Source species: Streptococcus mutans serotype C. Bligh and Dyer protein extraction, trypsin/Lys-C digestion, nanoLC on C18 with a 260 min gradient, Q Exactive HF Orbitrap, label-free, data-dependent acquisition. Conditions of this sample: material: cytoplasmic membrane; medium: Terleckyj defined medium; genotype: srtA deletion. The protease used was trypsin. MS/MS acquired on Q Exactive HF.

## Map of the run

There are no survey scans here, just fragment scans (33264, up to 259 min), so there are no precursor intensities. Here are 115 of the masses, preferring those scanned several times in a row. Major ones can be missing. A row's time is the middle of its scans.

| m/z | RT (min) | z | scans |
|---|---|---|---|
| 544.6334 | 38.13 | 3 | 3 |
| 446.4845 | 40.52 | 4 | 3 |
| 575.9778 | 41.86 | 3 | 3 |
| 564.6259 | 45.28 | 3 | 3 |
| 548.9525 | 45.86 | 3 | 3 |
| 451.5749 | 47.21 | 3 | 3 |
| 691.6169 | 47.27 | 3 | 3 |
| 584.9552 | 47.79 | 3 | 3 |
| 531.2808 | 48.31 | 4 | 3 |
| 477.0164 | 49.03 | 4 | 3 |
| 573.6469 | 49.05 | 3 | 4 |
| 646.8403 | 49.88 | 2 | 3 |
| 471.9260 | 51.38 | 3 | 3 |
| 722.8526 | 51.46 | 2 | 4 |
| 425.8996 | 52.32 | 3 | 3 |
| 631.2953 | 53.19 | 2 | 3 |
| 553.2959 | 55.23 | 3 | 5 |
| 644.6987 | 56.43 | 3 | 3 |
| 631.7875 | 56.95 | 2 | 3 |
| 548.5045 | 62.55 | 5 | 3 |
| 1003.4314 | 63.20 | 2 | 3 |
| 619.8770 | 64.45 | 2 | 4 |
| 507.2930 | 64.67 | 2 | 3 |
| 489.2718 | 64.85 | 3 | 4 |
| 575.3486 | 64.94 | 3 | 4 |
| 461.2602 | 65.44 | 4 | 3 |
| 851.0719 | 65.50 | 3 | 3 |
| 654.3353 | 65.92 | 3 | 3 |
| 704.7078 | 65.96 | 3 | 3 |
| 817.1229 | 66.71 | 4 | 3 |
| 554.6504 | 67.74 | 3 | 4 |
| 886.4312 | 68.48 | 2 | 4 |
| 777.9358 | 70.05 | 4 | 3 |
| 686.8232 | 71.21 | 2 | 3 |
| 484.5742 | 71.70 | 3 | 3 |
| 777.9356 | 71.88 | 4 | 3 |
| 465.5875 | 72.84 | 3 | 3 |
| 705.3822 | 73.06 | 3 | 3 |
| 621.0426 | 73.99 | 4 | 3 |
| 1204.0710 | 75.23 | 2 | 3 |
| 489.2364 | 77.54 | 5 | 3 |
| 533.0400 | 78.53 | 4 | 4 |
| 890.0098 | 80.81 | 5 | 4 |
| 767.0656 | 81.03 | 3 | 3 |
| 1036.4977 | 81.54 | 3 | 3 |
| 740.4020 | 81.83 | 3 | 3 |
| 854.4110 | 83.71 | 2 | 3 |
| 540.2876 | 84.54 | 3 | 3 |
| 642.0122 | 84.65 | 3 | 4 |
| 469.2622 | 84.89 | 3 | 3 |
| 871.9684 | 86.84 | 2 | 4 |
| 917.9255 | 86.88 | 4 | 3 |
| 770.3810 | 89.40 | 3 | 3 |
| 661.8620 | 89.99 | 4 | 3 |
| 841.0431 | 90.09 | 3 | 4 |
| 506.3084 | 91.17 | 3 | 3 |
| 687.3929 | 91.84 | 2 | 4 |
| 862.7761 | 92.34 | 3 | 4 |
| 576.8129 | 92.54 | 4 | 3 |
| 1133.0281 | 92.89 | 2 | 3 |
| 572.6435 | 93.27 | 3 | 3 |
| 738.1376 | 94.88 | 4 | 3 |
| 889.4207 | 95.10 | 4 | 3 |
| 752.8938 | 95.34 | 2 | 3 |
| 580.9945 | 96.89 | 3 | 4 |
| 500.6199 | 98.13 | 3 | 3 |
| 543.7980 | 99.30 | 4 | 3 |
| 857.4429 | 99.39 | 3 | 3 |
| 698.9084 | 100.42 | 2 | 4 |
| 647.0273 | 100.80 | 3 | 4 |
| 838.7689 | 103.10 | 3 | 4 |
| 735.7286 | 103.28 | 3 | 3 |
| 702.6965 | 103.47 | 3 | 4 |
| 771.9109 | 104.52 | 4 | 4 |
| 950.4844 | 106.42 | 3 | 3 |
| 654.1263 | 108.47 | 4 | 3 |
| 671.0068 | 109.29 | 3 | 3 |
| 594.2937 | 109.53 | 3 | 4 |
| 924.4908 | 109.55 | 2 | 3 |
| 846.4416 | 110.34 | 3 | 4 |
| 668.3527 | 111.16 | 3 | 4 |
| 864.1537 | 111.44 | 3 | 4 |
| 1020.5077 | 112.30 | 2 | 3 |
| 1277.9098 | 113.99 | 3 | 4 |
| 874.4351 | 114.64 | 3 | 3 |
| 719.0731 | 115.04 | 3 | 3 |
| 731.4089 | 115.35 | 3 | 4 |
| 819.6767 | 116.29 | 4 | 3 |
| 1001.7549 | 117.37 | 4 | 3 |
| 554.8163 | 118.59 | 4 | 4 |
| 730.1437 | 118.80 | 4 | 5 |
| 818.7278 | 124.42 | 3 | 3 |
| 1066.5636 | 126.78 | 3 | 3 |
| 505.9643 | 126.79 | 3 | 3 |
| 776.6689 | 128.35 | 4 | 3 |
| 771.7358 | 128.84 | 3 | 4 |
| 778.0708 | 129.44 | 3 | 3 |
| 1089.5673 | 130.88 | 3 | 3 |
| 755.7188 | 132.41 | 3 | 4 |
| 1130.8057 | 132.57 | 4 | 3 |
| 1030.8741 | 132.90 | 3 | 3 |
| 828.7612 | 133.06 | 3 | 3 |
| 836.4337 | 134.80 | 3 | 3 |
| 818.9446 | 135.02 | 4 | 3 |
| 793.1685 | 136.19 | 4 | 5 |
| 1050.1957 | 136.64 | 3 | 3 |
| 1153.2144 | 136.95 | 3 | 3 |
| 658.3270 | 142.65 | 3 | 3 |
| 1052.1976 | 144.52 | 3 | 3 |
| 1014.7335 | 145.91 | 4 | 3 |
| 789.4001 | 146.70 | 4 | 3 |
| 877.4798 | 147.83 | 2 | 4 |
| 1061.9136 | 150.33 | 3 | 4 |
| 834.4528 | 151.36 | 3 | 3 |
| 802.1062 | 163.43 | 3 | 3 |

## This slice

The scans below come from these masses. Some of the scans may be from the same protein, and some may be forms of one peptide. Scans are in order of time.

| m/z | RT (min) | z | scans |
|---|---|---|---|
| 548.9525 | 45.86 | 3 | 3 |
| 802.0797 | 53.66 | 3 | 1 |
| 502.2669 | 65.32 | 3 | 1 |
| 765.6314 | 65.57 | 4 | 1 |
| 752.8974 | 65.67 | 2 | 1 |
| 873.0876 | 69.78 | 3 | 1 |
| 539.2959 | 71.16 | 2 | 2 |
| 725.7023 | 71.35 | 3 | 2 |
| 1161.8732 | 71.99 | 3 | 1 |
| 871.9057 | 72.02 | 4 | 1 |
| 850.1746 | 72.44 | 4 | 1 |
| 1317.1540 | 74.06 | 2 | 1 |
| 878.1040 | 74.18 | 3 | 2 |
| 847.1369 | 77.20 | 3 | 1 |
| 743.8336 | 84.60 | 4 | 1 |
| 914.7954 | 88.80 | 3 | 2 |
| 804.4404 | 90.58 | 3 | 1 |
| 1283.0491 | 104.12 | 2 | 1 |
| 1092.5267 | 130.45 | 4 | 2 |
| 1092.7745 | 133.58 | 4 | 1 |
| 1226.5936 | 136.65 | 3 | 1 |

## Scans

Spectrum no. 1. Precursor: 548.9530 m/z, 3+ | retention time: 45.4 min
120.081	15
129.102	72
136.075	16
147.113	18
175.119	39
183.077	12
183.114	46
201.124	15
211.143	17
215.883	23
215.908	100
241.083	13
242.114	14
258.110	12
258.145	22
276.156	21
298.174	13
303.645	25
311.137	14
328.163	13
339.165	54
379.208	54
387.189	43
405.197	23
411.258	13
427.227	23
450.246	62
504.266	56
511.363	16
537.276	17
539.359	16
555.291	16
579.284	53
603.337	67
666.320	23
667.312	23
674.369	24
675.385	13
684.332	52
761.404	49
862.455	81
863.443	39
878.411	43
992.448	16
Proposed peptide: QVQAQEVTSAVVEEK
ID confidence: very high
Protein: Lysozyme (atlA, B0I2Y7)
Labelled peaks: y1-H2O at 129.102, y1 at 147.113, internal VT-H2O at 183.114, internal VT at 201.124, internal QE at 258.110, y2-H2O at 258.145, y2 at 276.156, internal QAQ at 328.163, b3-NH3 at 339.165, y3-H2O at 387.189, y3 at 405.197, b4 at 427.227, y4 at 504.266, b5-H2O at 537.276, b5 at 555.291, y5 at 603.337, b6-H2O at 666.320, b6-NH3 at 667.312, y6 at 674.369, b6 at 684.332, y7 at 761.404, y8 at 862.455
Further peaks fit a co-eluting peptide: KISPLLNGGGQEAGFR, 3+, precursor 548.63. Ions: y1 at 175.119, y3 at 379.208, y4 at 450.246, b5 at 539.359, y9 at 878.411

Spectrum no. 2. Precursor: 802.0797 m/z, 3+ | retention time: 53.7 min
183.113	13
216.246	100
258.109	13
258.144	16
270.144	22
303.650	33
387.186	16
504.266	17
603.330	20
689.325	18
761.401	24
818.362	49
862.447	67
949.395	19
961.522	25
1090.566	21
Relative to scan 1, the neutral mass is about 759.38 Da heavier. The peaks in common include that scan's y4, y5, y7 and y8.
Proposed peptide: SSLTQDKQVQAQEVTSAVVEEK
ID confidence: high
Protein: Lysozyme (atlA, B0I2Y7)
Labelled peaks: internal QE at 258.109, y2-H2O at 258.144, b3-H2O at 270.144, y3-H2O at 387.186, y4 at 504.266, y5 at 603.330, y7 at 761.401, y8 at 862.447, y9 at 961.522, y10 at 1090.566

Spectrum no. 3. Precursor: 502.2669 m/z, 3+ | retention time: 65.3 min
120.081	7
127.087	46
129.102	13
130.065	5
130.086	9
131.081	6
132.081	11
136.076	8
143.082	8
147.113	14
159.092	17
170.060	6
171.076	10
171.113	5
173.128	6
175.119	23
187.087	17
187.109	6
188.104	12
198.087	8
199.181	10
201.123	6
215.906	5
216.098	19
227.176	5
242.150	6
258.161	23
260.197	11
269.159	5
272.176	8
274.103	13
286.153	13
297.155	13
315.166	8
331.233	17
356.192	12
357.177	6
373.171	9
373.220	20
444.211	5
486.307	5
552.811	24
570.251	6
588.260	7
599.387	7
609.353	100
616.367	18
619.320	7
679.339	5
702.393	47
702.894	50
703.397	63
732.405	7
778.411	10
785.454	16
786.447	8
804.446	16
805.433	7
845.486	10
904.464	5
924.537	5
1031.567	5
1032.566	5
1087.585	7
Proposed peptide: NTVSADLTSDGIALK
ID confidence: very high
Protein: Lysozyme (atlA, B0I2Y7)
Labelled peaks: y1-H2O at 129.102, y1-NH3 at 130.086, y1 at 147.113, a2 at 188.104, b2-H2O at 198.087, b2 at 216.098, internal GIA at 242.150, y2 at 260.197, internal SAD at 274.103, b3-H2O at 297.155, b3 at 315.166, y3 at 331.233, internal DGIA at 357.177, internal VSAD at 373.171, b6-H2O at 570.251, b6 at 588.260, y6 at 616.367, y7 at 703.397, y8 at 804.446, y10 at 1032.566

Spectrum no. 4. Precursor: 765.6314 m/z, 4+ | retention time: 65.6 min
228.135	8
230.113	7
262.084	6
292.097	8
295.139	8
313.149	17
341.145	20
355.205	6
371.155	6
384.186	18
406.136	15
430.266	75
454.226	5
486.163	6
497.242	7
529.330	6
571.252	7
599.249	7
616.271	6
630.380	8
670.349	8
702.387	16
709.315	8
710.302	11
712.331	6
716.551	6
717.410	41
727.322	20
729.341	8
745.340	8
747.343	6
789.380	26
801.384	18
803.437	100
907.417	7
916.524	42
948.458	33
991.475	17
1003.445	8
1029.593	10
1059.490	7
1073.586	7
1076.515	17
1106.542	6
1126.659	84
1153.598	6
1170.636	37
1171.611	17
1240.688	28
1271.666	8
Proposed peptide: ANETETVPSQASTASSVQTPDQISTVPSVK
ID confidence: high
Protein: Lysozyme (atlA, B0I2Y7)
Labelled peaks: internal PSQ-H2O at 295.139, internal PSQ at 313.149, internal PDQ at 341.145, internal PSQA at 384.186, y4 at 430.266, internal PDQI at 454.226, y5 at 529.330, y6 at 630.380, y7 at 717.410, b7-H2O at 727.322, b7 at 745.340, y10 at 1073.586, y11-NH3 at 1153.598, y11 at 1170.636, y12 at 1271.666
Further peaks fit a co-eluting peptide: SGM(ox)NPLITNSLVNR, 2+, precursor 766.40. Ions: b3 at 292.097, b4 at 406.136, b6 at 616.271, y6 at 702.387, y7 at 803.437, y8 at 916.524, y10 at 1126.659

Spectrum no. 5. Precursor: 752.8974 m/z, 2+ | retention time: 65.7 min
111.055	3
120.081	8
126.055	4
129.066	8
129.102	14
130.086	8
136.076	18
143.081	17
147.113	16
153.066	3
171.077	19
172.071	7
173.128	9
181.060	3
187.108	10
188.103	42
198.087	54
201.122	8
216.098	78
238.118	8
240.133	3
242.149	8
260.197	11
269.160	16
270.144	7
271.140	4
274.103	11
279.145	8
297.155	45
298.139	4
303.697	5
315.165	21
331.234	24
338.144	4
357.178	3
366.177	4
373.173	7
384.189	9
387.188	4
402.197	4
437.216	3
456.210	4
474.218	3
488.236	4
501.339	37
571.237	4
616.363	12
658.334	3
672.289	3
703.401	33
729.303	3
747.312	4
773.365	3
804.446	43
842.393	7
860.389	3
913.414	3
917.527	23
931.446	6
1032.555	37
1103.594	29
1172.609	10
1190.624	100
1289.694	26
The same neutral mass as scan 3, in a different charge state and at about the same time. The peaks in common include scan 3's b3, y1, y2, y3, y6, y7, y8 and y10.
Proposed peptide: NTVSADLTSDGIALK
ID confidence: very high
Protein: Lysozyme (atlA, B0I2Y7)
Labelled peaks: y1-H2O at 129.102, y1-NH3 at 130.086, y1 at 147.113, internal TV-CO at 173.128, internal VS at 187.108, a2 at 188.103, b2-H2O at 198.087, internal TV at 201.122, b2 at 216.098, internal GIA at 242.149, y2 at 260.197, internal SAD at 274.103, b3-H2O at 297.155, b3-NH3 at 298.139, b3 at 315.165, y3 at 331.234, internal DGIA at 357.178, internal VSAD at 373.173, b4-H2O at 384.189, internal SADL at 387.188, b4 at 402.197, b5-NH3 at 456.210, y5 at 501.339, b6-NH3 at 571.237, y6 at 616.363, y7 at 703.401, y8 at 804.446, y9 at 917.527, y10 at 1032.555, y11 at 1103.594, y12-H2O at 1172.609, y12 at 1190.624, y13 at 1289.694

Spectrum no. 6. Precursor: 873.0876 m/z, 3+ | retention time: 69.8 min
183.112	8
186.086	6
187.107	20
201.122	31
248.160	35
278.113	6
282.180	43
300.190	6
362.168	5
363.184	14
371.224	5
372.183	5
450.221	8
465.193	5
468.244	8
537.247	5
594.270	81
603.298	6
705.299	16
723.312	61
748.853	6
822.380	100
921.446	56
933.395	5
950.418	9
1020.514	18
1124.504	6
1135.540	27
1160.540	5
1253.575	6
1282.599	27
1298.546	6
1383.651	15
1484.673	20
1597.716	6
Proposed peptide: ISVANYDQNKTTFDVVVEGSSDTK
ID confidence: high
Protein: Lysozyme (atlA, B0I2Y7)
Labelled peaks: b2-H2O at 183.112, internal AN at 186.086, internal SV at 187.107, b2 at 201.122, y2 at 248.160, internal NY at 278.113, b3-H2O at 282.180, b3 at 300.190, internal FDV at 362.168, y3 at 363.184, b4 at 371.224, internal SVAN at 372.183, y4 at 450.221, internal TTFD at 465.193, b5-NH3 at 468.244, y5 at 537.247, y6 at 594.270, y7-H2O at 705.299, y7 at 723.312, y8 at 822.380, y9 at 921.446, y10 at 1020.514, y11 at 1135.540, y12 at 1282.599, y13 at 1383.651

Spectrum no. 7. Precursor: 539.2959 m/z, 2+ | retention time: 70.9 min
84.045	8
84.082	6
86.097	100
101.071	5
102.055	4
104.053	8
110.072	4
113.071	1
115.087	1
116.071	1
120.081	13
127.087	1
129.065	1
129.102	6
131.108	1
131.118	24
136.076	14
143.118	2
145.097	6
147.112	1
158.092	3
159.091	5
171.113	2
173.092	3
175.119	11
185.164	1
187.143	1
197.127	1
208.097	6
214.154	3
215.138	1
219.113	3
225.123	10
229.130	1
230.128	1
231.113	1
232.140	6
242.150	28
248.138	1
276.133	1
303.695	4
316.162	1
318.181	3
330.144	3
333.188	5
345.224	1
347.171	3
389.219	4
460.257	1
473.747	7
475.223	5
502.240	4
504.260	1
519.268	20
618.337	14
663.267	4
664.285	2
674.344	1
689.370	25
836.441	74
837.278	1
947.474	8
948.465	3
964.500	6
Proposed peptide: IQFAVWSAR
ID confidence: very high
Protein: Lysozyme (atlA, B0I2Y7)
Labelled peaks: immonium Q-NH3 at 84.045, immonium L/I at 86.097, immonium Q at 101.071, immonium F at 120.081, internal AV-CO at 143.118, y1-NH3 at 158.092, immonium W at 159.091, internal AV at 171.113, y1 at 175.119, a2 at 214.154, internal FA at 219.113, b2-NH3 at 225.123, y2-NH3 at 229.130, b2 at 242.150, internal QF-CO at 248.138, internal QF at 276.133, y3-NH3 at 316.162, internal FAV at 318.181, y3 at 333.188, internal QFA at 347.171, b3 at 389.219, b4 at 460.257, y8-H2O^2+ at 473.747, y4-NH3 at 502.240, internal FAVW at 504.260, y4 at 519.268, y5 at 618.337, y6 at 689.370, y7 at 836.441, y8-NH3 at 947.474, y8 at 964.500

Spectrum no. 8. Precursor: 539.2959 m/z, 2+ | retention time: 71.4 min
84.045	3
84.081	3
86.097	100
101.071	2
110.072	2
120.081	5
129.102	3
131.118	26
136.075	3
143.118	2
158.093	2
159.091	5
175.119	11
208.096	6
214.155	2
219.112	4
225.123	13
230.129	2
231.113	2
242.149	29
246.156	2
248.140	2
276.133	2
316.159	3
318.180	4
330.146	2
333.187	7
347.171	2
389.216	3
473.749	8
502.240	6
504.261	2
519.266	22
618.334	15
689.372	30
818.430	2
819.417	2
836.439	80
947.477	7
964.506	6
Same precursor as scan 7. Shared peaks include that scan's b3, y1, y3, y4, y5, y6, y7 and y8.
Proposed peptide: IQFAVWSAR
ID confidence: very high
Protein: Lysozyme (atlA, B0I2Y7)
Labelled peaks: immonium Q-NH3 at 84.045, immonium L/I at 86.097, immonium Q at 101.071, immonium F at 120.081, y1-NH3 at 158.093, immonium W at 159.091, y1 at 175.119, a2 at 214.155, internal FA at 219.112, b2-NH3 at 225.123, b2 at 242.149, y2 at 246.156, internal QF-CO at 248.140, internal QF at 276.133, y3-NH3 at 316.159, internal FAV at 318.180, y3 at 333.187, internal QFA at 347.171, b3 at 389.216, y8-H2O^2+ at 473.749, y4-NH3 at 502.240, internal FAVW at 504.261, y4 at 519.266, y5 at 618.334, y6 at 689.372, y7-H2O at 818.430, y7-NH3 at 819.417, y7 at 836.439, y8-NH3 at 947.477, y8 at 964.506

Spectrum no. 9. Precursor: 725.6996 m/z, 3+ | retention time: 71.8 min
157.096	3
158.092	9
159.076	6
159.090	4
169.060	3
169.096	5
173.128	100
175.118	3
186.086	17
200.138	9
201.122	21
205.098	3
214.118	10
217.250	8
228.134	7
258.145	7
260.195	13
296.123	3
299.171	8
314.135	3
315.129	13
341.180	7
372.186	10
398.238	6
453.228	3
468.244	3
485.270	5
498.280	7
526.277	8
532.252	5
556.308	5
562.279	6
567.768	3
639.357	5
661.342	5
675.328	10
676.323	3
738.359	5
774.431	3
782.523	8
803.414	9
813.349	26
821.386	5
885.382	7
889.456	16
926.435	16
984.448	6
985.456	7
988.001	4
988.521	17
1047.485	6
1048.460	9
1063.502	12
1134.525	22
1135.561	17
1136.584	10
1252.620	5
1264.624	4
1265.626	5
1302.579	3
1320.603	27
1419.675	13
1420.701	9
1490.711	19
Proposed peptide: TVSAVNIAVWSEDKGQDDLK
ID confidence: high
Protein: Lysozyme (atlA, B0I2Y7)
Labelled peaks: internal GQ-CO at 158.092, internal SA at 159.076, immonium W at 159.090, a2 at 173.128, internal GQ at 186.086, internal NI-CO at 200.138, b2 at 201.122, internal VN at 214.118, internal NI at 228.134, internal VSA at 258.145, y2 at 260.195, internal NIA at 299.171, b4-H2O at 341.180, internal SAVN at 372.186, internal AVNI at 398.238, y10^2+ at 567.768, y6 at 675.328, y7 at 803.414, y18^2+ at 988.001, y9 at 1047.485, y10 at 1134.525, y11-H2O at 1302.579, y11 at 1320.603, y12 at 1419.675, y13 at 1490.711
Further peaks fit a co-eluting peptide: FGLAHISTGDMFR, 2+, precursor 726.36. Ions: y1 at 175.118, b2 at 205.098, y3 at 453.228, b5 at 526.277, b6 at 639.357, y7 at 813.349, y8 at 926.435, y9 at 1063.502

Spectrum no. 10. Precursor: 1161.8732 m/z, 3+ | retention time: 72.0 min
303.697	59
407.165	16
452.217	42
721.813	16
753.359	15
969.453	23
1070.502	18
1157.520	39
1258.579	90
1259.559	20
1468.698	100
Proposed peptide: NNGQDSTIQLQQTQEQSDPITSTSETTVSSMK
ID confidence: low
Protein: Lysozyme (atlA, B0I2Y7), if the peptide is right
Labelled peaks: y4 at 452.217, y9 at 969.453, y10 at 1070.502, y11 at 1157.520, y12 at 1258.579, y14 at 1468.698

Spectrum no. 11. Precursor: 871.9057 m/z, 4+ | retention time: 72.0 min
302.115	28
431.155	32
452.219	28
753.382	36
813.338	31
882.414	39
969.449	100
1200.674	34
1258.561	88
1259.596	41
Proposed peptide: NNGQDSTIQLQQTQEQSDPITSTSETTVSSMK as its M+1 isotope
ID confidence: very low
Other contenders: NN(deam)GQDSTIQLQQTQEQSDPITSTSETTVSSMK (very low)
The 1 Da shift has two readings: isotope or deamidation.
Protein: Lysozyme (atlA, B0I2Y7), if the peptide is right
Labelled peaks (top candidate): y4 at 452.219, y7 at 753.382, b8-NH3 at 813.338, y8 at 882.414, y9 at 969.449, y12 at 1258.561

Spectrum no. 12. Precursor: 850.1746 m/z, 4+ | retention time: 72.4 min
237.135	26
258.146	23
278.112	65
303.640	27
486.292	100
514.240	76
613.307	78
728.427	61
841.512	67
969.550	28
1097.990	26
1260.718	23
Proposed peptide: YNVHVYTDYTDGTHSGTILGAYQINKPLEK
ID confidence: high
Protein: Lysozyme (atlA, B0I2Y7)
Labelled peaks: internal VH at 237.135, y2-H2O at 258.146, b2 at 278.112, y4 at 486.292, b4 at 514.240, b5 at 613.307, y6 at 728.427, y7 at 841.512

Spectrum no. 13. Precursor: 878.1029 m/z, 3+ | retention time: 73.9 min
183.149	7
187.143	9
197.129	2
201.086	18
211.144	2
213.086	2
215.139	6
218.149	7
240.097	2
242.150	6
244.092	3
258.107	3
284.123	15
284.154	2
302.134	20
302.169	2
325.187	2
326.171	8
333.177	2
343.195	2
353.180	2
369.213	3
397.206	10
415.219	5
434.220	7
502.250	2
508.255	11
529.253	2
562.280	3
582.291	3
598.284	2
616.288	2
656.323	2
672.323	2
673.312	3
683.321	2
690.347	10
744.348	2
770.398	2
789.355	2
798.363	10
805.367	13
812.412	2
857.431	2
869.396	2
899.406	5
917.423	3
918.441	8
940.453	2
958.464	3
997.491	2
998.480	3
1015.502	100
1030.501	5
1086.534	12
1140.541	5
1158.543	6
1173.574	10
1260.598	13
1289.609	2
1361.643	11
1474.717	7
Proposed peptide: AETISTADQLQLTSSAPLDQQTDAK
ID confidence: very high
Protein: Lysozyme (atlA, B0I2Y7)
Labelled peaks: internal PL-CO at 183.149, internal TI-CO at 187.143, internal TI-H2O at 197.129, b2 at 201.086, internal PL at 211.144, internal TI at 215.139, y2 at 218.149, internal QL at 242.150, internal DQ at 244.092, b3-H2O at 284.123, b3 at 302.134, internal TIS at 302.169, internal QLT-H2O at 325.187, internal PLD at 326.171, y3 at 333.177, internal QLT at 343.195, internal SAPL at 369.213, b4-H2O at 397.206, b4 at 415.219, y4 at 434.220, b5 at 502.250, y9^2+ at 508.255, y5 at 562.280, b7-H2O at 656.323, y6-H2O at 672.323, y6-NH3 at 673.312, y6 at 690.347, b8 at 789.355, y7 at 805.367, b9-H2O at 899.406, b9 at 917.423, y8 at 918.441, y9-H2O at 997.491, y9-NH3 at 998.480, y9 at 1015.502, b10 at 1030.501, y10 at 1086.534, b11-H2O at 1140.541, b11 at 1158.543, y11 at 1173.574, y12 at 1260.598, y13 at 1361.643, y14 at 1474.717

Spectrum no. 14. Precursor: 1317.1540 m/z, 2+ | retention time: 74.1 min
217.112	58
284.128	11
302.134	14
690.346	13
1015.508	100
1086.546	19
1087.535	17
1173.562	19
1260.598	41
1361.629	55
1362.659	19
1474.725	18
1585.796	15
Proposed peptide: AETISTADQLQLTSSAPLDQQTDAK as its M+1 isotope
ID confidence: high
Protein: Lysozyme (atlA, B0I2Y7)
Labelled peaks: b3-H2O at 284.128, b3 at 302.134, y6 at 690.346, y9 at 1015.508, y10 at 1086.546, y11 at 1173.562, y12 at 1260.598, y13 at 1361.629, y14 at 1474.725, y15-NH3 at 1585.796

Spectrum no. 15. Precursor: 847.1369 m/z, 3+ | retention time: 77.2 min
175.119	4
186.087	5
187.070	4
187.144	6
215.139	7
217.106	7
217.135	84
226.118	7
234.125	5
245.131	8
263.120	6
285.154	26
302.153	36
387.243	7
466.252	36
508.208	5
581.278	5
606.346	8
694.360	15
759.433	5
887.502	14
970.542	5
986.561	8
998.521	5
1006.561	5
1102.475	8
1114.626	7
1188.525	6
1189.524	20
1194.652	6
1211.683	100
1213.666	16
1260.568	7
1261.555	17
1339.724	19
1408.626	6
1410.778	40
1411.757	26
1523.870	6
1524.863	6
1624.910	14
Proposed peptide: MIGLNATTLTIAQPQVQTNIQRK
ID confidence: very high
Protein: Lysozyme (atlA, B0I2Y7)
Labelled peaks: internal NA at 186.087, internal TL-CO at 187.144, internal TL at 215.139, a2 at 217.135, internal QP at 226.118, b2 at 245.131, internal GLN at 285.154, b3 at 302.153, y10^2+ at 606.346, y7 at 887.502, y17^2+ at 970.542, y8 at 986.561, b10-H2O at 998.521, y9 at 1114.626, y10-NH3 at 1194.652, y10 at 1211.683, y12 at 1410.778, y13 at 1523.870, y13 isotope at 1524.863, y14 at 1624.910

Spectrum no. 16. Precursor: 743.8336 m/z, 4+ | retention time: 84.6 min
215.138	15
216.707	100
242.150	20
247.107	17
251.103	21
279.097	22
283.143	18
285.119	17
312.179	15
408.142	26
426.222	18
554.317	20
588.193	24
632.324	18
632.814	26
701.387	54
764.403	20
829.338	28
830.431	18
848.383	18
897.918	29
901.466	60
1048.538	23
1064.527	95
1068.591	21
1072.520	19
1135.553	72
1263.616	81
Proposed peptide: NDQDDLQWYTANNMGAAYAEFKNHR
ID confidence: very high
Protein: Lysozyme (atlA, B0I2Y7)
Labelled peaks: internal LQ at 242.150, y2 at 312.179, y3 at 426.222, y4 at 554.317, b5 at 588.193, y11^2+ at 632.324, y5 at 701.387, b7 at 829.338, y6 at 830.431, y16^2+ at 897.918, y7 at 901.466, y8 at 1064.527, y9 at 1135.553, y11 at 1263.616

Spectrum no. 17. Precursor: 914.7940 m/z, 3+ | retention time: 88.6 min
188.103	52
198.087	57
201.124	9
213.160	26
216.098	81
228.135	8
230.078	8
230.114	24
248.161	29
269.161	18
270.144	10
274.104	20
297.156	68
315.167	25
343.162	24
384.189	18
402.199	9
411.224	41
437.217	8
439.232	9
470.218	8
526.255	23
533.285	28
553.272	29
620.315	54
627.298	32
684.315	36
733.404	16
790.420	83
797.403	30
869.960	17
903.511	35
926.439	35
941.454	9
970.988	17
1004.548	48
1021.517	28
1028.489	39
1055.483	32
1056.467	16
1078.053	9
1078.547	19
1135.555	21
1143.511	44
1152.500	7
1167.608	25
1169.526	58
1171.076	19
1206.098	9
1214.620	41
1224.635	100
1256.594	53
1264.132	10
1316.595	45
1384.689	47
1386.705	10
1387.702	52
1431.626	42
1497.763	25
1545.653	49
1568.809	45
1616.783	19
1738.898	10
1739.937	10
Against scan 5, the neutral mass is about 1237.58 Da heavier. Shared peaks include scan 5's b2, b3 and b4. Moved by the same mass: that scan's y1 to 1384.689 (y12 here), y2 to 1497.763 (y13 here), y3 to 1568.809 (y14 here), y5 to 1738.898 (y16 here).
Proposed peptide: NTVSADLTSDGIALKLDSNTVTDYTK
ID confidence: very high
Protein: Lysozyme (atlA, B0I2Y7)
Labelled peaks: a2 at 188.103, b2-H2O at 198.087, internal TV at 201.124, b2 at 216.098, y2 at 248.161, internal SAD at 274.104, b3-H2O at 297.156, b3 at 315.167, b4-H2O at 384.189, b4 at 402.199, y3 at 411.224, y4 at 526.255, y5 at 627.298, b7-NH3 at 684.315, y16^2+ at 869.960, y8 at 941.454, y18^2+ at 970.988, y19^2+ at 1021.517, y9 at 1028.489, y20^2+ at 1078.053, y20^2+ isotope at 1078.547, y21^2+ at 1135.555, y10 at 1143.511, y22^2+ at 1171.076, y23-NH3^2+ at 1206.098, y23^2+ at 1214.620, y11 at 1256.594, y24^2+ at 1264.132, y12 at 1384.689, y13 at 1497.763, y14 at 1568.809, y16 at 1738.898
Further peaks fit a co-eluting peptide: LVTQYGYTLGISPNFR, 2+, precursor 914.98. Ions: b2 at 213.160, y4 at 533.285, y5 at 620.315, y7 at 790.420, y9 at 1004.548, y10 at 1167.608, y11 at 1224.635, y12 at 1387.702

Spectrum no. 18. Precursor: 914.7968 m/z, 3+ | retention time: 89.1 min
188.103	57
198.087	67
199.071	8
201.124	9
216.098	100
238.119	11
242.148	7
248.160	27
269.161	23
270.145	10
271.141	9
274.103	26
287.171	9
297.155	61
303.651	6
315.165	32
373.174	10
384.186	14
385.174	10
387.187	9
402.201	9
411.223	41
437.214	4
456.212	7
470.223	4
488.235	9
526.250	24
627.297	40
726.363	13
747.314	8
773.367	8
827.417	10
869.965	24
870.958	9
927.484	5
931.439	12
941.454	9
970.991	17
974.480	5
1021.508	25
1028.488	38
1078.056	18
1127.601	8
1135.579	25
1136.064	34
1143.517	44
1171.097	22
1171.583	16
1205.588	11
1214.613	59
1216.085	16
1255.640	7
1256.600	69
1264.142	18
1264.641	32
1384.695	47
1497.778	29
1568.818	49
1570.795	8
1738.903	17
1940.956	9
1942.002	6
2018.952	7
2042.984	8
The same precursor as scan 17. The peaks in common include that scan's y16^2+, y18^2+, y19^2+, y20^2+, y21^2+, y22^2+, y23^2+ and y24^2+.
Proposed peptide: NTVSADLTSDGIALKLDSNTVTDYTK
ID confidence: very high
Protein: Lysozyme (atlA, B0I2Y7)
Labelled peaks: a2 at 188.103, b2-H2O at 198.087, b2-NH3 at 199.071, internal TV at 201.124, b2 at 216.098, internal GIA at 242.148, y2 at 248.160, internal SAD at 274.103, a3 at 287.171, b3-H2O at 297.155, b3 at 315.165, internal VSAD at 373.174, b4-H2O at 384.186, b4-NH3 at 385.174, internal SADL at 387.187, b4 at 402.201, y3 at 411.223, b5-NH3 at 456.212, y4 at 526.250, y5 at 627.297, y6 at 726.363, y7 at 827.417, y16^2+ at 869.965, y17^2+ at 927.484, y8 at 941.454, y18^2+ at 970.991, y19^2+ at 1021.508, y9 at 1028.488, y20^2+ at 1078.056, y21^2+ at 1135.579, y10 at 1143.517, y22^2+ at 1171.097, y23-H2O^2+ at 1205.588, y23^2+ at 1214.613, y24-NH3^2+ at 1255.640, y11 at 1256.600, y24^2+ at 1264.142, y24^2+ isotope at 1264.641, y12 at 1384.695, y13 at 1497.778, y14 at 1568.818, y16 at 1738.903, y18 at 1940.956

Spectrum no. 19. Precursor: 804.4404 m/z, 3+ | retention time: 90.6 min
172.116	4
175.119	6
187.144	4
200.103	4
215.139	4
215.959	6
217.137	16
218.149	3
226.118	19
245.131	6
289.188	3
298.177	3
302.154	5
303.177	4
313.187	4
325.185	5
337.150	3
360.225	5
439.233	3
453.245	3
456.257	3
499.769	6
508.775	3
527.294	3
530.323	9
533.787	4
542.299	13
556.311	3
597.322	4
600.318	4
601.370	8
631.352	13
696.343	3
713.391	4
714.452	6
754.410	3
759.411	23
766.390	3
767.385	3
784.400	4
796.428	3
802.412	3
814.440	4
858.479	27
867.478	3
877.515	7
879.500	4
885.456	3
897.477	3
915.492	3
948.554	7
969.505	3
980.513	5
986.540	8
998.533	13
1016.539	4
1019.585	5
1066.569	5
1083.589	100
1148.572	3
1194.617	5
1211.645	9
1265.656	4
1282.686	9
Against scan 15, the neutral mass is about 128.09 Da lighter. The peaks in common include that scan's b2 and b3. Moved by the same mass, divided by the ion's charge: that scan's y7 to 759.411 (y6 here), y8 to 858.479 (y7 here), y9 to 986.540 (y8 here), y10 to 1083.589 (y9 here), y10^2+ to 542.299 (y9^2+ here).
Proposed peptide: MIGLNATTLTIAQPQVQTNIQR
ID confidence: very high
Protein: Lysozyme (atlA, B0I2Y7)
Labelled peaks: y1 at 175.119, internal TL-CO at 187.144, internal AQ at 200.103, internal TL at 215.139, a2 at 217.137, internal QP at 226.118, b2 at 245.131, b3 at 302.154, y2 at 303.177, internal IAQ at 313.187, internal PQV at 325.185, internal QPQV at 453.245, y9-NH3^2+ at 533.787, y9^2+ at 542.299, y10-H2O^2+ at 597.322, b6 at 600.318, y5 at 631.352, y6 at 759.411, b8-H2O at 784.400, b8 at 802.412, y7 at 858.479, b9 at 915.492, y8-NH3 at 969.505, y8 at 986.540, b10-H2O at 998.533, b10 at 1016.539, y9-NH3 at 1066.569, y9 at 1083.589, y10-NH3 at 1194.617, y10 at 1211.645, y11-NH3 at 1265.656, y11 at 1282.686
Further peaks fit a co-eluting peptide: KNNVASVTFADNEAAYLAGIAAAK, 3+, precursor 803.75. Ions: y2 at 218.149, y3 at 289.188, y4 at 360.225, b4 at 456.257, b5 at 527.294, y7 at 601.370, b7 at 713.391, y8 at 714.452, b8 at 814.440, y9 at 877.515, y10 at 948.554, y11 at 1019.585

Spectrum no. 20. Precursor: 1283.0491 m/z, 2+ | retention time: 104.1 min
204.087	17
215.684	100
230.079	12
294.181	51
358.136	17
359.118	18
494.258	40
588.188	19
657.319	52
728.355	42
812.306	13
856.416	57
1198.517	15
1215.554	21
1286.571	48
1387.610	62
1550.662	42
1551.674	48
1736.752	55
Proposed peptide: NDQDDLQWYTANNMGAAYAEFK
ID confidence: very high
Protein: Lysozyme (atlA, B0I2Y7)
Labelled peaks: b2 at 230.079, y2 at 294.181, b3 at 358.136, internal DQD at 359.118, y4 at 494.258, b5 at 588.188, y5 at 657.319, y6 at 728.355, b7-NH3 at 812.306, y8 at 856.416, y11-NH3 at 1198.517, y11 at 1215.554, y12 at 1286.571, y13 at 1387.610, y14 at 1550.662, y14 isotope at 1551.674, y15 at 1736.752

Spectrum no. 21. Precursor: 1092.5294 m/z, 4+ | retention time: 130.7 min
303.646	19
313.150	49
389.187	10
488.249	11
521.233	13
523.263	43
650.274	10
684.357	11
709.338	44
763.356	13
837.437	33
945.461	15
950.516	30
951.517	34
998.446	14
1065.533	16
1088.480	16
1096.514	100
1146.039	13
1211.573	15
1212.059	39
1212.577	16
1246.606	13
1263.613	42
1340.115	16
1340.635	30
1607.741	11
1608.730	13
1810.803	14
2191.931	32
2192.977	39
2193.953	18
Proposed peptide: SATNFEITVSNVPNTISGIMVPVWSDQNGQDDIKWYNAR
ID confidence: low
Other contenders: SATNFELTVSNVPNTISGIMVPVWSDQNGQDDIKWYNAR (low)
Mass alone cannot separate the I and L versions.
Protein: Lysozyme (atlA, B0I2Y7)
Labelled peaks (top candidate): internal PNT at 313.150, b5 at 521.233, y4 at 523.263, b6 at 650.274, y5 at 709.338, b7 at 763.356, y6 at 837.437, b9-H2O at 945.461, y7 at 950.516, y7 isotope at 951.517, y16^2+ at 998.446, y8 at 1065.533, y18^2+ at 1096.514, y19^2+ at 1146.039, y20^2+ at 1211.573, b12-NH3 at 1246.606, b12 at 1263.613, y23^2+ at 1340.115, y13 at 1607.741, y13 isotope at 1608.730

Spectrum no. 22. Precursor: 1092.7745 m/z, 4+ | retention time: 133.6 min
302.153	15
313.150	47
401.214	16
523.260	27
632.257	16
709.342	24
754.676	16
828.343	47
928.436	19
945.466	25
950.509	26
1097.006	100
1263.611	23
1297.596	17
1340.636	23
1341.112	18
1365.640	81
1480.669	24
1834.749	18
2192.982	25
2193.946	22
Proposed peptide: SATNFEITVSNVPNTISGIMVPVWSDQN(deam)GQDDIKWYNAR
ID confidence: very low
Other contenders: SATNFELTVSNVPNTISGIMVPVWSDQN(deam)GQDDIKWYNAR (very low)
Mass alone cannot separate the I and L versions.
Protein: Lysozyme (atlA, B0I2Y7), if the peptide is right
Labelled peaks (top candidate): internal GIM at 302.153, internal PNT at 313.150, y4 at 523.260, b6-H2O at 632.257, y5 at 709.342, b9-H2O at 945.466, y7 at 950.509, y18^2+ at 1097.006, b12 at 1263.611, y23^2+ at 1340.636, y11 at 1365.640, y12 at 1480.669, y18 at 2192.982

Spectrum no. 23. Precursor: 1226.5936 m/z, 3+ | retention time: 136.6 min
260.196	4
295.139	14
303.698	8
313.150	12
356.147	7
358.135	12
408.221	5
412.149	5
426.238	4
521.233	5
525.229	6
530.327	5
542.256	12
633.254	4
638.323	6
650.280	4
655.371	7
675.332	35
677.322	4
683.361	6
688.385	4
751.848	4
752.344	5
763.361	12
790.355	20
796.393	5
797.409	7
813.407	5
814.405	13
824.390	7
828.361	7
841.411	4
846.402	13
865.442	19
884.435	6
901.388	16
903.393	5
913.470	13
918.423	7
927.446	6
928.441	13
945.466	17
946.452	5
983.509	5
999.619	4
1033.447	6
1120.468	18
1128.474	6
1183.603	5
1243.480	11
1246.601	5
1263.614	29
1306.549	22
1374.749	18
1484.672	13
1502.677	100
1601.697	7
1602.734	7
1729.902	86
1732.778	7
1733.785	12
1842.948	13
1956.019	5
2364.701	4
Proposed peptide: SATNFEITVSNVPNTISGIMVPVWSDQN(deam)GQDDIK
ID confidence: low
Other contenders: SATNFELTVSNVPNTISGIMVPVWSDQN(deam)GQDDIK (low)
Mass alone cannot separate the I and L versions.
Protein: Lysozyme (atlA, B0I2Y7)
Labelled peaks (top candidate): y2 at 260.196, internal PNT-H2O at 295.139, internal PNT at 313.150, b5 at 521.233, b6-NH3 at 633.254, b6 at 650.280, y6 at 675.332, y13^2+ at 751.848, y13^2+ isotope at 752.344, b7 at 763.361, y7 at 790.355, b8-H2O at 846.402, y8-NH3 at 901.388, y8 at 918.423, b9-H2O at 945.466, b9-NH3 at 946.452, y9 at 1033.447, y10 at 1120.468, b12-NH3 at 1246.601, b12 at 1263.614, y11 at 1306.549, y13-H2O at 1484.672, y13 at 1502.677, y15 at 1732.778, y15 isotope at 1733.785

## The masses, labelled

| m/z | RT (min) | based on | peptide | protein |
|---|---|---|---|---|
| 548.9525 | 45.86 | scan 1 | QVQAQEVTSAVVEEK | atlA |
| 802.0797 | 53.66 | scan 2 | SSLTQDKQVQAQEVTSAVVEEK | atlA |
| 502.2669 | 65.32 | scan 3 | NTVSADLTSDGIALK | atlA |
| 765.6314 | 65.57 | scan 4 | ANETETVPSQASTASSVQTPDQISTVPSVK | atlA |
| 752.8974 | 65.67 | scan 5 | NTVSADLTSDGIALK | atlA |
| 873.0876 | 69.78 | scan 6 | ISVANYDQNKTTFDVVVEGSSDTK | atlA |
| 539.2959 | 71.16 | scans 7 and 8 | IQFAVWSAR | atlA |
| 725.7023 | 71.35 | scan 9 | TVSAVNIAVWSEDKGQDDLK | atlA |
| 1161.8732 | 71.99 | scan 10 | NNGQDSTIQLQQTQEQSDPITSTSETTVSSMK (uncertain) | atlA, if the peptide is right |
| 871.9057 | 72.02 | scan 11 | NNGQDSTIQLQQTQEQSDPITSTSETTVSSMK as its M+1 isotope (only a guess) | atlA, if the peptide is right |
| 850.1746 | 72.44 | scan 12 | YNVHVYTDYTDGTHSGTILGAYQINKPLEK | atlA |
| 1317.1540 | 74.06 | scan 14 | AETISTADQLQLTSSAPLDQQTDAK as its M+1 isotope | atlA |
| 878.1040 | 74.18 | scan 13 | AETISTADQLQLTSSAPLDQQTDAK | atlA |
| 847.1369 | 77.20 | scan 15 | MIGLNATTLTIAQPQVQTNIQRK | atlA |
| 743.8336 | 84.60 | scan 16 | NDQDDLQWYTANNMGAAYAEFKNHR | atlA |
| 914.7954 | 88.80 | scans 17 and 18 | NTVSADLTSDGIALKLDSNTVTDYTK | atlA |
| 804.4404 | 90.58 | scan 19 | MIGLNATTLTIAQPQVQTNIQR | atlA |
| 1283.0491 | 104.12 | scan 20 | NDQDDLQWYTANNMGAAYAEFK | atlA |
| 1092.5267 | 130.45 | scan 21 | SATNFEITVSNVPNTISGIMVPVWSDQNGQDDIKWYNAR (I or L uncertain) | atlA |
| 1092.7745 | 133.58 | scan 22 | SATNFEITVSNVPNTISGIMVPVWSDQN(deam)GQDDIKWYNAR (only a guess) | atlA, if the peptide is right |
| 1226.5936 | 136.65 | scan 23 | SATNFEITVSNVPNTISGIMVPVWSDQN(deam)GQDDIK (I or L uncertain) | atlA |

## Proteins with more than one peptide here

- Scans 1, 2, 3, 4, 5, 6, 7, 8, 9, 12, 13, 14, 15, 16, 17, 18, 19, 20, 21 and 23: 16 peptides of Lysozyme (atlA, B0I2Y7). These scans cover residues 101-155, 171-192, 208-241, 258-319, 376-419 and 446-501 of its 979 residues. Scans 10, 11 and 22 may belong here too.